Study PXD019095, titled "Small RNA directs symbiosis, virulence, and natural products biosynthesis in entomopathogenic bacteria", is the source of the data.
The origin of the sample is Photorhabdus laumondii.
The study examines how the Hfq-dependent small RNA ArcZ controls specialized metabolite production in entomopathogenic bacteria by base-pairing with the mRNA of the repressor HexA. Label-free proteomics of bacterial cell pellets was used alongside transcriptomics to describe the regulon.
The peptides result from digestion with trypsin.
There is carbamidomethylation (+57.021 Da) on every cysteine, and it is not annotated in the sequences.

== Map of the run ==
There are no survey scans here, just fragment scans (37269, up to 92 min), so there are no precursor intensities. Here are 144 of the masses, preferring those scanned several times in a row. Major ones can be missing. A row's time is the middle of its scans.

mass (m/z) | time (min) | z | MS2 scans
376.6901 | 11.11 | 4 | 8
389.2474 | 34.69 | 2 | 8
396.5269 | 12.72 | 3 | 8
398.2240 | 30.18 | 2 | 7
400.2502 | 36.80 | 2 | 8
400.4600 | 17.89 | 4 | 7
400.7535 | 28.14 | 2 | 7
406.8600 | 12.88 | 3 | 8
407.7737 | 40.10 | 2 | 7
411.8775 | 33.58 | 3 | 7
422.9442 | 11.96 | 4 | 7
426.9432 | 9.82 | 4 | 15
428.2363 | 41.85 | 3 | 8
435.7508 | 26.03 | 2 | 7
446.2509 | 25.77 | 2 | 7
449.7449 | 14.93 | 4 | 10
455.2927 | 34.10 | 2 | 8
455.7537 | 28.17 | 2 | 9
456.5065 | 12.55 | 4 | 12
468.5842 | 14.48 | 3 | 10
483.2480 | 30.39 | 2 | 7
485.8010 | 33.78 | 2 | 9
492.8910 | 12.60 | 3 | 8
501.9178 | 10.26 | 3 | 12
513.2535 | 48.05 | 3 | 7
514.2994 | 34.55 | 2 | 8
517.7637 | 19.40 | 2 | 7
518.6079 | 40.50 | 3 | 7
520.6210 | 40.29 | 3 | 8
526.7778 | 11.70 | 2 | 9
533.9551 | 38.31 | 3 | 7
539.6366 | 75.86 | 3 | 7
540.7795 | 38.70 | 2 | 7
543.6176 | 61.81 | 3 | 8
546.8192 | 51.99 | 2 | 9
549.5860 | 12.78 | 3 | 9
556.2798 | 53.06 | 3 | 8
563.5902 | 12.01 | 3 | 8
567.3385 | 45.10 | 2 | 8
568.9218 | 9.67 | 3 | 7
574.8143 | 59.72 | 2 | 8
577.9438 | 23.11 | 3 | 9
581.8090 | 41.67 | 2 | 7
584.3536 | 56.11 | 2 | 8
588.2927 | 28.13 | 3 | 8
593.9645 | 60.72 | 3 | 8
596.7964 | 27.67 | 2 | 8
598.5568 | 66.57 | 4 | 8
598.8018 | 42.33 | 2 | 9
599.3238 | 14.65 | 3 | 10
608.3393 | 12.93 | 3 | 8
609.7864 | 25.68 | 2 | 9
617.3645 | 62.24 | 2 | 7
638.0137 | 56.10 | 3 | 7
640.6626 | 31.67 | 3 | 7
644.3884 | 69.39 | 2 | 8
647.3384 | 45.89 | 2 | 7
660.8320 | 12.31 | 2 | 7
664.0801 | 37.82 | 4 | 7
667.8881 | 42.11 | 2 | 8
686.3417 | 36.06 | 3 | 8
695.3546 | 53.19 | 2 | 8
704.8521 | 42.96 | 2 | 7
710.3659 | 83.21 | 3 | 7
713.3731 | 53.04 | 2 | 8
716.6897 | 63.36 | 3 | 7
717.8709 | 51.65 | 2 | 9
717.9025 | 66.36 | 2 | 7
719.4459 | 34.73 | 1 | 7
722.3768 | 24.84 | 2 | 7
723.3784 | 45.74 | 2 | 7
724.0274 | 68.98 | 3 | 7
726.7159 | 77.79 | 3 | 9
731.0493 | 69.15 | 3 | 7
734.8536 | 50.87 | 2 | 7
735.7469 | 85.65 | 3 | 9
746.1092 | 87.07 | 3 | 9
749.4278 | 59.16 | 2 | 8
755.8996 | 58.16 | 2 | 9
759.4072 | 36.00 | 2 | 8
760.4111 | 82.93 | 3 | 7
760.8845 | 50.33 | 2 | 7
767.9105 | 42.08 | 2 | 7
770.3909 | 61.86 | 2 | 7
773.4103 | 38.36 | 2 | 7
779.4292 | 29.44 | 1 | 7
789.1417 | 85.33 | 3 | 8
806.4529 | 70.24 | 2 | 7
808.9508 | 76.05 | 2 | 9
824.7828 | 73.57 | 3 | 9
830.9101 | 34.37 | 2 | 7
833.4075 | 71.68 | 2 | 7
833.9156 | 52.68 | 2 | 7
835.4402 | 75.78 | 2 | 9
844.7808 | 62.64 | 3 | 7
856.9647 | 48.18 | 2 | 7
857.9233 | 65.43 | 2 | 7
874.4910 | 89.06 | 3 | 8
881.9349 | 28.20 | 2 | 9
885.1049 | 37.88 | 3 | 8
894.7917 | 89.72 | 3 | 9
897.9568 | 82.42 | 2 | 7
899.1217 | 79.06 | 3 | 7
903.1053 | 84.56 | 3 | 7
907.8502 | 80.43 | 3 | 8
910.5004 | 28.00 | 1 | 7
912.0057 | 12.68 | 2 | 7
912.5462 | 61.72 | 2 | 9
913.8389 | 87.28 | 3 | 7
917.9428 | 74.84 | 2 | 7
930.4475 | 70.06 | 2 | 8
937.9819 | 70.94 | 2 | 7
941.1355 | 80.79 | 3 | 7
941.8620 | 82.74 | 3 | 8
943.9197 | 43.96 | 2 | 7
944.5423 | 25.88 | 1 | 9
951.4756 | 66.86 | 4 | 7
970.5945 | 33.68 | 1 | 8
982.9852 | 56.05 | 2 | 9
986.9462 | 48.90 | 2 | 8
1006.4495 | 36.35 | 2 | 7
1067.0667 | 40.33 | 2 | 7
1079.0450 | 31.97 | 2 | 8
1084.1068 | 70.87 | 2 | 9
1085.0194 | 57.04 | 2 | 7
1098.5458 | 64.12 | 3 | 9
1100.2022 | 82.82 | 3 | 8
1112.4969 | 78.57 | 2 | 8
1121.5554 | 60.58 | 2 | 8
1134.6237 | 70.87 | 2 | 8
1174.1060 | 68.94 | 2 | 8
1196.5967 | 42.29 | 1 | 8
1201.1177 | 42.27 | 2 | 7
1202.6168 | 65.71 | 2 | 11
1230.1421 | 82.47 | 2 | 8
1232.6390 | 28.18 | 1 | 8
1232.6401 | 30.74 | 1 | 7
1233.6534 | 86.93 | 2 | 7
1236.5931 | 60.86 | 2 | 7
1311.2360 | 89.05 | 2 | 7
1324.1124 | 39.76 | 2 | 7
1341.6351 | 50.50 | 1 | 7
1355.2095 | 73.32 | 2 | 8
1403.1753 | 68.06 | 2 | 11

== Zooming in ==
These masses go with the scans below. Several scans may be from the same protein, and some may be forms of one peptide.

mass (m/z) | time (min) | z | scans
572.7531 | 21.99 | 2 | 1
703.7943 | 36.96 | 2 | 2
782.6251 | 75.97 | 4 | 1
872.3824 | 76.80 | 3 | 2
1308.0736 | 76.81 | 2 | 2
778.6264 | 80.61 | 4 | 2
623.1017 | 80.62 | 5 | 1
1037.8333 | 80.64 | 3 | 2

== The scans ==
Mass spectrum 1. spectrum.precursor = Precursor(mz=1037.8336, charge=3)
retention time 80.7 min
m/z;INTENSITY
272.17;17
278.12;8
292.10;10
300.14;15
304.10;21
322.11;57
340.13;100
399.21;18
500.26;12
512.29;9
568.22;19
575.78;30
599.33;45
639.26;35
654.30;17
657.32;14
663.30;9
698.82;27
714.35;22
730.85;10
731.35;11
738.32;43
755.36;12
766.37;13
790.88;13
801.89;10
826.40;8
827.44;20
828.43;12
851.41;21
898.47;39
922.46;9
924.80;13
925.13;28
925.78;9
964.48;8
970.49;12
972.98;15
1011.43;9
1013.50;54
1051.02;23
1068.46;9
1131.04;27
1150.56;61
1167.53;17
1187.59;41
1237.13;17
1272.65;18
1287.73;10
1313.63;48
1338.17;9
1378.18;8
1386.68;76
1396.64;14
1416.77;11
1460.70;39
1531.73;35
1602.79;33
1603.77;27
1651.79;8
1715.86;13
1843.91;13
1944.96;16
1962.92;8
Peaks accounted for:
ion	m/z
y2+	272.17
PMA internal	300.14
b3-H2O+	322.11
b3+	340.13
PMAV internal	399.21
y4+	500.26
PMAVL internal	512.29
b5+	568.22
y10++	575.78
y5+	599.33
b6+	639.26
b13-H2O++	654.30
y11++	657.32
b13++	663.30
b14++	698.82
y6+	714.35
y12++	730.85
y12++ M+1	731.35
b7+	738.32
b15++	755.36
y13++	766.37
b16++	790.88
y14++	801.89
b17++	826.40
y7+	827.44
y7+ M+1	828.43
b8+	851.41
y8+	898.47
y17++	922.46
y26+++	924.80
y26+++ M+1	925.13
y18-NH3++	964.48
y27+++	970.49
y18++	972.98
b9+	1011.43
y9+	1013.50
y20++	1051.02
b10+	1068.46
y21++	1131.04
y10+	1150.56
b11+	1167.53
y22++	1187.59
y23++	1237.13
y24++	1272.65
y11+	1313.63
y25++	1338.17
y26-NH3++	1378.18
y26++	1386.68
b14+	1396.64
y12+	1460.70
y13+	1531.73
b17+	1651.79
y15+	1715.86
y17+	1843.91
y18+	1944.96
Proposed sequence: DSHPMAVLCGVTGALAAFYHDALDVNNPR (0.99)
Protein: Citrate synthase (GPY51_02795, A0A6L9JJ64)

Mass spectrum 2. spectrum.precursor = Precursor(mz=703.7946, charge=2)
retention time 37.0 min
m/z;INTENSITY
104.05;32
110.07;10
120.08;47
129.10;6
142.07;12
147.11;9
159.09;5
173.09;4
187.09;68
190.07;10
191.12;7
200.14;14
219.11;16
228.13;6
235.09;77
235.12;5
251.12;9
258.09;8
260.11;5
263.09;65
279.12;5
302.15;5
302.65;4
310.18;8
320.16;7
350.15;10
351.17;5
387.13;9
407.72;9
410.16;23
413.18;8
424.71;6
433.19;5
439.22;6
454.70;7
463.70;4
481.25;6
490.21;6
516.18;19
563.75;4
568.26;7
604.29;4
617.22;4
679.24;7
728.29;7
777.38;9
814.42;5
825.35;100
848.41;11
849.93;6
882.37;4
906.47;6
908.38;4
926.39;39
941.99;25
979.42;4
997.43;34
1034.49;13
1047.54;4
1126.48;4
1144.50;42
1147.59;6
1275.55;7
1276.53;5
Peaks accounted for:
ion	m/z
immonium M	104.05
immonium F	120.08
y1-H2O+	129.10
y1+	147.11
AT internal	173.09
FA-CO internal	191.12
FA internal	219.11
a2+	235.09
MF-CO internal	251.12
PC internal	258.09
b2+	263.09
MF internal	279.12
FAT-H2O internal	302.15
y2+	310.18
FAT internal	320.16
MFA internal	350.15
PCE internal	387.13
b3+	410.16
y6++	413.18
y3+	439.22
y7-H2O++	454.70
y7++	463.70
y8-H2O++	490.21
PCEE internal	516.18
y9-H2O++	563.75
y4+	568.26
PCEEY internal	679.24
y5+	728.29
y6+	825.35
y7-H2O+	908.38
y7+	926.39
y8-H2O+	979.42
y8+	997.43
y9-H2O+	1126.48
y9+	1144.50
y10+	1275.55
y10+ M+1	1276.53
Proposed sequence: MMFATPCEEYK (0.99)
Protein: Citrate synthase (GPY51_02795, A0A6L9JJ64)

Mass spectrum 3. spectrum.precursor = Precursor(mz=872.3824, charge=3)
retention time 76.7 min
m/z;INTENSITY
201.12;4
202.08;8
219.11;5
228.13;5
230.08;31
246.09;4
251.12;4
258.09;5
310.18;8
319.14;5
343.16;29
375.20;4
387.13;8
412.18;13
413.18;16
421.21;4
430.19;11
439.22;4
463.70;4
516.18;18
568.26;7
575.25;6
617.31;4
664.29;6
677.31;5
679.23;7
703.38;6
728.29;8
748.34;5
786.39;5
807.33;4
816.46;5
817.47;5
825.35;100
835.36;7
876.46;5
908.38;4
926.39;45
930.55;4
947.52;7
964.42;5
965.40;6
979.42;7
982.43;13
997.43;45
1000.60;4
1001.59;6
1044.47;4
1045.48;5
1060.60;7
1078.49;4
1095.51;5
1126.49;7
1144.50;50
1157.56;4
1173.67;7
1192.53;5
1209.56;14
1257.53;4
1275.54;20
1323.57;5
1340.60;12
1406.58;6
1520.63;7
Compared with scan 2, this peptide measures about 1208.55 Da heavier. Shared peaks include that scan's y5+, y6+, y6++, y7+, y7++, y8+, y9+ and y10+.
Peaks accounted for:
ion	m/z
LS internal	201.12
a2+	202.08
FA internal	219.11
LN internal	228.13
b2+	230.08
NM internal	246.09
PC internal	258.09
y2+	310.18
GNF internal	319.14
b3+	343.16
NFL internal	375.20
PCE internal	387.13
b4-H2O+	412.18
y6++	413.18
y3-H2O+	421.21
b4+	430.19
y3+	439.22
y7++	463.70
PCEE internal	516.18
y4+	568.26
b5-H2O+	575.25
b6+	664.29
PCEEY internal	679.23
y5+	728.29
y6+	825.35
b8+	835.36
y7-H2O+	908.38
y7+	926.39
b9-H2O+	964.42
b9-NH3+	965.40
y8-H2O+	979.42
b9+	982.43
y8+	997.43
b10-NH3+	1078.49
b10+	1095.51
y9-H2O+	1126.49
y9+	1144.50
b11-NH3+	1192.53
b11+	1209.56
y10-H2O+	1257.53
y10+	1275.54
b12-NH3+	1323.57
b12+	1340.60
y11+	1406.58
y12+	1520.63
Proposed sequence: NDLSYAGNFLNMMFATPCEEYK (0.99)
Protein: Citrate synthase (GPY51_02795, A0A6L9JJ64)

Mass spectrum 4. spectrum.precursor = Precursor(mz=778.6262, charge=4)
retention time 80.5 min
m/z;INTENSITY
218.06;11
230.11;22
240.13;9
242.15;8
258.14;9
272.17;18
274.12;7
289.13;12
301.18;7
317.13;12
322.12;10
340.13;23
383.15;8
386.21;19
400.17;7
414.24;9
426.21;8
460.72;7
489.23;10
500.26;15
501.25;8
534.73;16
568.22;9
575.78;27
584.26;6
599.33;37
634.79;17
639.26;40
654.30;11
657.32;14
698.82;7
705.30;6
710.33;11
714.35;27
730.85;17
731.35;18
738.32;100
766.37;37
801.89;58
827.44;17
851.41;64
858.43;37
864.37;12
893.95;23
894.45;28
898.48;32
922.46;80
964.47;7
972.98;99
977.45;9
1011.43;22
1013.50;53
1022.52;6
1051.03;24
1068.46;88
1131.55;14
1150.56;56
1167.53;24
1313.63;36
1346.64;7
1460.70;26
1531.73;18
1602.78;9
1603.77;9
Same neutral mass as scan 1, in a different charge state and at about the same time. The peaks in common include that scan's y12+, y12++, y13+, y13++, y14++, y17++, y18++ and y20++.
Peaks accounted for:
ion	m/z
CG internal	218.06
TGA internal	230.11
GVT-H2O internal	240.13
GAL internal	242.15
GVT internal	258.14
y2+	272.17
LC internal	274.12
CGV internal	317.13
b3-H2O+	322.12
b3+	340.13
y3+	386.21
b8++	426.21
y4+	500.26
b10++	534.73
b5+	568.22
y10++	575.78
b11++	584.26
y5+	599.33
b12++	634.79
b6+	639.26
b13-H2O++	654.30
y11++	657.32
b14++	698.82
a7+	710.33
y6+	714.35
y12++	730.85
y12++ M+1	731.35
b7+	738.32
y13++	766.37
y14++	801.89
y7+	827.44
b8+	851.41
y15++	858.43
y16++	893.95
y16++ M+1	894.45
y8+	898.48
y17++	922.46
y18-NH3++	964.47
y18++	972.98
b9+	1011.43
y9+	1013.50
y19++	1022.52
y20++	1051.03
b10+	1068.46
y10+	1150.56
b11+	1167.53
y11+	1313.63
y12+	1460.70
y13+	1531.73
y14+	1602.78
y14+ M+1	1603.77
Proposed sequence: DSHPMAVLCGVTGALAAFYHDALDVNNPR (0.99)
Protein: Citrate synthase (GPY51_02795, A0A6L9JJ64)

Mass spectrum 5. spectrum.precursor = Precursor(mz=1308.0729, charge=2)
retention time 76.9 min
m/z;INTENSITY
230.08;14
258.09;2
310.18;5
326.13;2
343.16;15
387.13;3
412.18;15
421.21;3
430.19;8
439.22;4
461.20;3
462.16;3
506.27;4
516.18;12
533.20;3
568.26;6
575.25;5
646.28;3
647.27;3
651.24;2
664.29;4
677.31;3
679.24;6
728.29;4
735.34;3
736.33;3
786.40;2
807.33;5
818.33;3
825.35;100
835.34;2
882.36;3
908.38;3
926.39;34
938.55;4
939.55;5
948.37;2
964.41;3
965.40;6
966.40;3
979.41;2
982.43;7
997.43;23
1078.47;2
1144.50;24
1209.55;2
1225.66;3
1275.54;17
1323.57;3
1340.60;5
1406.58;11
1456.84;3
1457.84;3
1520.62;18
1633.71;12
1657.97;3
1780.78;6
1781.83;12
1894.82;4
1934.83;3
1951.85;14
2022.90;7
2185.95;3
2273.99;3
The same neutral mass as scan 3, at another charge and at about the same time. The peaks in common include scan 3's y5+, y6+, y7+, y8+, y9+, y10+, y11+ and y12+.
Peaks accounted for:
ion	m/z
b2+	230.08
PC internal	258.09
y2+	310.18
b3-NH3+	326.13
b3+	343.16
PCE internal	387.13
b4-H2O+	412.18
y3-H2O+	421.21
b4+	430.19
y3+	439.22
PCEE internal	516.18
y4+	568.26
b5-H2O+	575.25
b6-H2O+	646.28
b6-NH3+	647.27
b6+	664.29
PCEEY internal	679.24
y5+	728.29
y6-H2O+	807.33
b8-NH3+	818.33
y6+	825.35
y7-H2O+	908.38
y7+	926.39
b9-H2O+	964.41
b9-NH3+	965.40
b9-NH3+ M+1	966.40
y8-H2O+	979.41
b9+	982.43
y8+	997.43
y9+	1144.50
b11+	1209.55
y10+	1275.54
b12-NH3+	1323.57
b12+	1340.60
y11+	1406.58
y12+	1520.62
y13+	1633.71
y14+	1780.78
y15+	1894.82
y16+	1951.85
y18+	2185.95
Proposed sequence: NDLSYAGNFLNMMFATPCEEYK (0.99)
Protein: Citrate synthase (GPY51_02795, A0A6L9JJ64)

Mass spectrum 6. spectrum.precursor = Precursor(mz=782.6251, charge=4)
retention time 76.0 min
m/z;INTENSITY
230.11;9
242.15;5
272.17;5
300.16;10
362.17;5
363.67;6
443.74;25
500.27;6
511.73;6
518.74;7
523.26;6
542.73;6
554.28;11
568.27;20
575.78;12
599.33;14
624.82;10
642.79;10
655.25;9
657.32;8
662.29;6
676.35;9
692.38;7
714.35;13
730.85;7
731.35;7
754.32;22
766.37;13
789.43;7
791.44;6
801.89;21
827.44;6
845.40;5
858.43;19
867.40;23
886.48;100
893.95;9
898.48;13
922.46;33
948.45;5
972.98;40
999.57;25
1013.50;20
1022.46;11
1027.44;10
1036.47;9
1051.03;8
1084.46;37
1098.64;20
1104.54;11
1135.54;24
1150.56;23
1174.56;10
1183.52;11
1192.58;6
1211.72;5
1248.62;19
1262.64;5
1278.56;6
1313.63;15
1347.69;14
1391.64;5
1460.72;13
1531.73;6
Relative to scan 1, the neutral mass is about 15.99 Da heavier. Recurring here: scan 1's y11++, y12++, y13+, y13++, y14++, y17++, y18++ and y20++. Shifted by that mass: that scan's b6+ to 655.25, b7+ to 754.32, b8+ to 867.40, b9+ to 1027.44, b10+ to 1084.46.
Peaks accounted for:
ion	m/z
TGA internal	230.11
GAL internal	242.15
y2+	272.17
DAL internal	300.16
b10++	542.73
y10++	575.78
y5+	599.33
b12++	642.79
b6+	655.25
y11++	657.32
b13-H2O++	662.29
y6+	714.35
y12++	730.85
y12++ M+1	731.35
b7+	754.32
y13++	766.37
y14++	801.89
y7+	827.44
y15++	858.43
b8+	867.40
y16++	893.95
y8+	898.48
y17++	922.46
y18++	972.98
y9+	1013.50
b9+	1027.44
y20++	1051.03
b10+	1084.46
y10+	1150.56
b11+	1183.52
y11+	1313.63
y13+	1531.73
Proposed sequence: DSHPM(ox)AVLCGVTGALAAFYHDALDVNNPR (0.99)
Protein: Citrate synthase (GPY51_02795, A0A6L9JJ64)

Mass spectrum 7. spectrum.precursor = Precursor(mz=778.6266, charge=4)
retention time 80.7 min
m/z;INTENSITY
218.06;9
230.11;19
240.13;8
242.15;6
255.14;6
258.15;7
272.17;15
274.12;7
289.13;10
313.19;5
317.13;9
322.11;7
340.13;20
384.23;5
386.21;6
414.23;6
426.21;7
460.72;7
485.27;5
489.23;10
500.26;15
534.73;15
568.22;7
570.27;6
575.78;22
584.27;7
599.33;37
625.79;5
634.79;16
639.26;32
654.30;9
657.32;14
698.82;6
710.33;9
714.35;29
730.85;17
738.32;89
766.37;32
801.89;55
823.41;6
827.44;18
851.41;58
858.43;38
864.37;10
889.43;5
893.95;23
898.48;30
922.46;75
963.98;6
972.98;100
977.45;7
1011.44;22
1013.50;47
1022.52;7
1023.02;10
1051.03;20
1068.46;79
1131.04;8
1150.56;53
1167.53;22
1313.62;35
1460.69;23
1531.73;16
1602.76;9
The same precursor as scan 4 and at about the same time. Recurring here: that scan's y14+, y14++, y15++, y16++, y17++, y18++, y19++ and y20++.
Peaks accounted for:
ion	m/z
CG internal	218.06
TGA internal	230.11
GVT-H2O internal	240.13
GAL internal	242.15
y2-NH3+	255.14
GVT internal	258.15
y2+	272.17
LC internal	274.12
GALA internal	313.19
CGV internal	317.13
b3-H2O+	322.11
b3+	340.13
b8++	426.21
y4+	500.26
b10++	534.73
b5+	568.22
y10++	575.78
b11++	584.27
y5+	599.33
b12-H2O++	625.79
b12++	634.79
b6+	639.26
b13-H2O++	654.30
y11++	657.32
b14++	698.82
a7+	710.33
y6+	714.35
y12++	730.85
b7+	738.32
y13++	766.37
y14++	801.89
a8+	823.41
y7+	827.44
b8+	851.41
y15++	858.43
y16++	893.95
y8+	898.48
y17++	922.46
y18-H2O++	963.98
y18++	972.98
b9+	1011.44
y9+	1013.50
y19++	1022.52
y19++ M+1	1023.02
y20++	1051.03
b10+	1068.46
y21++	1131.04
y10+	1150.56
b11+	1167.53
y11+	1313.62
y12+	1460.69
y13+	1531.73
y14+	1602.76
Proposed sequence: DSHPMAVLCGVTGALAAFYHDALDVNNPR (0.99)
Protein: Citrate synthase (GPY51_02795, A0A6L9JJ64)

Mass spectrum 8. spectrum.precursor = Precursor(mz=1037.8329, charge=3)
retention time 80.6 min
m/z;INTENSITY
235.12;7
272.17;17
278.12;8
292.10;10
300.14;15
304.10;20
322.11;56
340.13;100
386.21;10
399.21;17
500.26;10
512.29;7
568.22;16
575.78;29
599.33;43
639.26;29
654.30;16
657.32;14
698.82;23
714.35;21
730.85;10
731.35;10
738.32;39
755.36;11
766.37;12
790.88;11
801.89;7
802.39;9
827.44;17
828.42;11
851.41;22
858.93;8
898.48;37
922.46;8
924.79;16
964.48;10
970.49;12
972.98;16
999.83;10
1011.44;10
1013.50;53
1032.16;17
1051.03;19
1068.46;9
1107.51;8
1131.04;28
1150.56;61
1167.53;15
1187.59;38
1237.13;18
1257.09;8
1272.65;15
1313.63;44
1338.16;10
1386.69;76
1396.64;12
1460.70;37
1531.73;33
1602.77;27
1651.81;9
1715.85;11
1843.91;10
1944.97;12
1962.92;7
Same neutral mass as scan 7, at another charge and at about the same time. Shared peaks include scan 7's y13+, y13++, y14+, y14++, y17++, y18++, y20++ and y21++.
Peaks accounted for:
ion	m/z
HP internal	235.12
y2+	272.17
PMA internal	300.14
b3-H2O+	322.11
b3+	340.13
y3+	386.21
PMAV internal	399.21
y4+	500.26
PMAVL internal	512.29
b5+	568.22
y10++	575.78
y5+	599.33
b6+	639.26
b13-H2O++	654.30
y11++	657.32
b14++	698.82
y6+	714.35
y12++	730.85
y12++ M+1	731.35
b7+	738.32
b15++	755.36
y13++	766.37
b16++	790.88
y14++	801.89
y14++ M+1	802.39
y7+	827.44
b8+	851.41
y8+	898.48
y17++	922.46
y26+++	924.79
y27+++	970.49
y18++	972.98
b9+	1011.44
y9+	1013.50
p-NH3+++	1032.16
y20++	1051.03
b10+	1068.46
b21++	1107.51
y21++	1131.04
y10+	1150.56
b11+	1167.53
y22++	1187.59
y23++	1237.13
b24++	1257.09
y24++	1272.65
y11+	1313.63
y25++	1338.16
y26++	1386.69
b14+	1396.64
y12+	1460.70
y13+	1531.73
y14+	1602.77
b17+	1651.81
y15+	1715.85
y17+	1843.91
y18+	1944.97
Proposed sequence: DSHPMAVLCGVTGALAAFYHDALDVNNPR (0.99)
Protein: Citrate synthase (GPY51_02795, A0A6L9JJ64)

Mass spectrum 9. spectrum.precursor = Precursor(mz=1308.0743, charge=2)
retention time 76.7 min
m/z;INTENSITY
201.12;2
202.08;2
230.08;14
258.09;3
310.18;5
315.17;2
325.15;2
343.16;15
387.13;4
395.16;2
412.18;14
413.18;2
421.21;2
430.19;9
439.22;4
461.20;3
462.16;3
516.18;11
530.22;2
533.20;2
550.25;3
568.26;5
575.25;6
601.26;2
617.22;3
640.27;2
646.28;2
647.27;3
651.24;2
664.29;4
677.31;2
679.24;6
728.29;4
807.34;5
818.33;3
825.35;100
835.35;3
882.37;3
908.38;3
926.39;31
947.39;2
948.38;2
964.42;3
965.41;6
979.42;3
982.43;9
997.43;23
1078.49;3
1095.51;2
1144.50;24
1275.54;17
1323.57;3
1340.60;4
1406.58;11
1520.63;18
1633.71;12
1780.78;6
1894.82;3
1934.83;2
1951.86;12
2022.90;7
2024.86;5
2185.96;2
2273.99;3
The same precursor as scan 5 and at about the same time. Recurring here: scan 5's y10+, y11+, y12+, y13+, y14+, y15+, y16+ and y18+.
Peaks accounted for:
ion	m/z
LS internal	201.12
a2+	202.08
b2+	230.08
PC internal	258.09
y2+	310.18
a3+	315.17
b3-H2O+	325.15
b3+	343.16
PCE internal	387.13
b4-H2O+	412.18
y3-H2O+	421.21
b4+	430.19
y3+	439.22
PCEE internal	516.18
y4-H2O+	550.25
y4+	568.26
b5-H2O+	575.25
b6-H2O+	646.28
b6-NH3+	647.27
b6+	664.29
PCEEY internal	679.24
y5+	728.29
y6-H2O+	807.34
b8-NH3+	818.33
y6+	825.35
b8+	835.35
y7-H2O+	908.38
y7+	926.39
b9-H2O+	964.42
b9-NH3+	965.41
y8-H2O+	979.42
b9+	982.43
y8+	997.43
b10-NH3+	1078.49
b10+	1095.51
y9+	1144.50
y10+	1275.54
b12-NH3+	1323.57
b12+	1340.60
y11+	1406.58
y12+	1520.63
y13+	1633.71
y14+	1780.78
y15+	1894.82
y16-NH3+	1934.83
y16+	1951.86
y18+	2185.96
Proposed sequence: NDLSYAGNFLNMMFATPCEEYK (0.99)
Protein: Citrate synthase (GPY51_02795, A0A6L9JJ64)

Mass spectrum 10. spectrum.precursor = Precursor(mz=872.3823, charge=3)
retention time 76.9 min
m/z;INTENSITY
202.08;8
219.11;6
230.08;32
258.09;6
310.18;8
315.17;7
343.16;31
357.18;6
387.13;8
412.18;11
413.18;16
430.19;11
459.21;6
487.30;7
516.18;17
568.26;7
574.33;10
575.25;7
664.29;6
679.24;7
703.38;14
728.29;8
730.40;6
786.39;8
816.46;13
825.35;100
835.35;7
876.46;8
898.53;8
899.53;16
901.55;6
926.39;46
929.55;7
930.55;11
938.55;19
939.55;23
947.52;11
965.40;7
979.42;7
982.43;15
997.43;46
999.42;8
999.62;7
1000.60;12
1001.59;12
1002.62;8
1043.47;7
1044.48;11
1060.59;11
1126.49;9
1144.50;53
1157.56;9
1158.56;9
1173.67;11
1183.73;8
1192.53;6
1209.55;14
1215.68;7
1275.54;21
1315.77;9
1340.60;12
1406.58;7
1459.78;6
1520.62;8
Same precursor as scan 3 and at about the same time. Recurring here: that scan's y6+, y6++, y7+, y8+, y9+, y10+, y11+ and y12+.
Peaks accounted for:
ion	m/z
a2+	202.08
FA internal	219.11
b2+	230.08
PC internal	258.09
y2+	310.18
a3+	315.17
b3+	343.16
PCE internal	387.13
b4-H2O+	412.18
y6++	413.18
b4+	430.19
PCEE internal	516.18
y4+	568.26
b5-H2O+	575.25
b6+	664.29
PCEEY internal	679.24
y5+	728.29
y6+	825.35
b8+	835.35
y7+	926.39
b9-NH3+	965.40
y8-H2O+	979.42
b9+	982.43
y8+	997.43
y9-H2O+	1126.49
y9+	1144.50
b11-NH3+	1192.53
b11+	1209.55
y10+	1275.54
b12+	1340.60
y11+	1406.58
y12+	1520.62
Proposed sequence: NDLSYAGNFLNMMFATPCEEYK (0.99)
Protein: Citrate synthase (GPY51_02795, A0A6L9JJ64)

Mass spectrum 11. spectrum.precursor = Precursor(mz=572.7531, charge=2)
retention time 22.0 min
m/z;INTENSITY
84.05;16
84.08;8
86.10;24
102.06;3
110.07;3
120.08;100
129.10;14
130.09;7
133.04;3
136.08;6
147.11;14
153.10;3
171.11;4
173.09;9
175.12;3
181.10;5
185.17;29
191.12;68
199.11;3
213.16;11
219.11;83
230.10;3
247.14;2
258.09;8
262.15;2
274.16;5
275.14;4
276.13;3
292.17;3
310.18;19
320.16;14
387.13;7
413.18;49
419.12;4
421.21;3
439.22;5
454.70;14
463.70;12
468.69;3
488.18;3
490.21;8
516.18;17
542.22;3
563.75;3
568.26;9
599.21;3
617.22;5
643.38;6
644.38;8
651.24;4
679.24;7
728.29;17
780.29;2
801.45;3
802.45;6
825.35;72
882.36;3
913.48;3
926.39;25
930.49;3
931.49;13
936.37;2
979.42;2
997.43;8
Against scan 2, the neutral mass is about 262.08 Da lighter. The peaks in common include that scan's y3+, y4+, y5+, y6+, y6++, y7+, y7++ and y8+.
Peaks accounted for:
ion	m/z
immonium E-H2O	84.05
immonium K-NH3	84.08
immonium E	102.06
immonium F	120.08
y1-H2O+	129.10
y1-NH3+	130.09
immonium C(cam)	133.04
immonium Y	136.08
y1+	147.11
TP-CO internal	171.11
AT internal	173.09
TP-H2O internal	181.10
a2+	191.12
TP internal	199.11
b2+	219.11
PC-CO internal	230.10
PC internal	258.09
a3+	292.17
y2+	310.18
b3+	320.16
PCE internal	387.13
y6++	413.18
CEE internal	419.12
y3-H2O+	421.21
y3+	439.22
y7-H2O++	454.70
y7++	463.70
TPCE internal	488.18
y8-H2O++	490.21
PCEE internal	516.18
p-H2O++	563.75
y4+	568.26
PCEEY internal	679.24
y5+	728.29
y6+	825.35
y7+	926.39
y8-H2O+	979.42
y8+	997.43
Proposed sequence: FATPCEEYK (0.99)
Protein: Citrate synthase (GPY51_02795, A0A6L9JJ64)

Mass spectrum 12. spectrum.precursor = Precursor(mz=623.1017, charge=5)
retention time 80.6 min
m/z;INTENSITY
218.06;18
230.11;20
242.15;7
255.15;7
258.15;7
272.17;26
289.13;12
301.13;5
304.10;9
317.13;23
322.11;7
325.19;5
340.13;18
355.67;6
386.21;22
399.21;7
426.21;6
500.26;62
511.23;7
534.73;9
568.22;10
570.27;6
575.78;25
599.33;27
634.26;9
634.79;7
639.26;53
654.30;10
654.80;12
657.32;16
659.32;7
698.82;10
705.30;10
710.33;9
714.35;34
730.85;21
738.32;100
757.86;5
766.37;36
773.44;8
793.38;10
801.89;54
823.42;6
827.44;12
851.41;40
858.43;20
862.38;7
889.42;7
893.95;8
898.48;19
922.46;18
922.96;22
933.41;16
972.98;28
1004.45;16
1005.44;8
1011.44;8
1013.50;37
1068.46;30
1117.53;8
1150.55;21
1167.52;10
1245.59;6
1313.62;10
The same neutral mass as scan 4, at another charge and at about the same time. Shared peaks include scan 4's y11++, y12++, y13++, y14++, y15++, y16++, y17++ and y18++.
Peaks accounted for:
ion	m/z
CG internal	218.06
TGA internal	230.11
GAL internal	242.15
y2-NH3+	255.15
GVT internal	258.15
y2+	272.17
YH internal	301.13
CGV internal	317.13
b3-H2O+	322.11
b3+	340.13
y3+	386.21
PMAV internal	399.21
b8++	426.21
y4+	500.26
b10++	534.73
b5+	568.22
y10++	575.78
y5+	599.33
b12++	634.79
b6+	639.26
b13-H2O++	654.30
b13-H2O++ M+1	654.80
y11++	657.32
b14++	698.82
a7+	710.33
y6+	714.35
y12++	730.85
b7+	738.32
y13-NH3++	757.86
y13++	766.37
y14-NH3++	793.38
y14++	801.89
a8+	823.42
y7+	827.44
b8+	851.41
y15++	858.43
y16++	893.95
y8+	898.48
y17++	922.46
y17++ M+1	922.96
y18++	972.98
b9+	1011.44
y9+	1013.50
b10+	1068.46
y10+	1150.55
b11+	1167.52
y11+	1313.62
Proposed sequence: DSHPMAVLCGVTGALAAFYHDALDVNNPR (0.99)
Protein: Citrate synthase (GPY51_02795, A0A6L9JJ64)

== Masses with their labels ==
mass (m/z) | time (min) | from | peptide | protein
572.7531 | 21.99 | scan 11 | FATPCEEYK | Citrate synthase (A0A6L9JJ64)
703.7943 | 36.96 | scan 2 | MMFATPCEEYK | Citrate synthase (A0A6L9JJ64)
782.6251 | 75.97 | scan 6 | DSHPM(ox)AVLCGVTGALAAFYHDALDVNNPR | Citrate synthase (A0A6L9JJ64)
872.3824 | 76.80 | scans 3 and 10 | NDLSYAGNFLNMMFATPCEEYK | Citrate synthase (A0A6L9JJ64)
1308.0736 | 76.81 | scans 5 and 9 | NDLSYAGNFLNMMFATPCEEYK | Citrate synthase (A0A6L9JJ64)
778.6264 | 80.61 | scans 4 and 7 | DSHPMAVLCGVTGALAAFYHDALDVNNPR | Citrate synthase (A0A6L9JJ64)
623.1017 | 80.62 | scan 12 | DSHPMAVLCGVTGALAAFYHDALDVNNPR | Citrate synthase (A0A6L9JJ64)
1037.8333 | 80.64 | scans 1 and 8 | DSHPMAVLCGVTGALAAFYHDALDVNNPR | Citrate synthase (A0A6L9JJ64)

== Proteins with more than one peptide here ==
- Scans 1, 2, 3, 4, 5, 6, 7, 8, 9, 10, 11 and 12: 4 peptides of Citrate synthase (GPY51_02795, A0A6L9JJ64). These scans cover residues 128-156 and 190-211 of its 427 residues.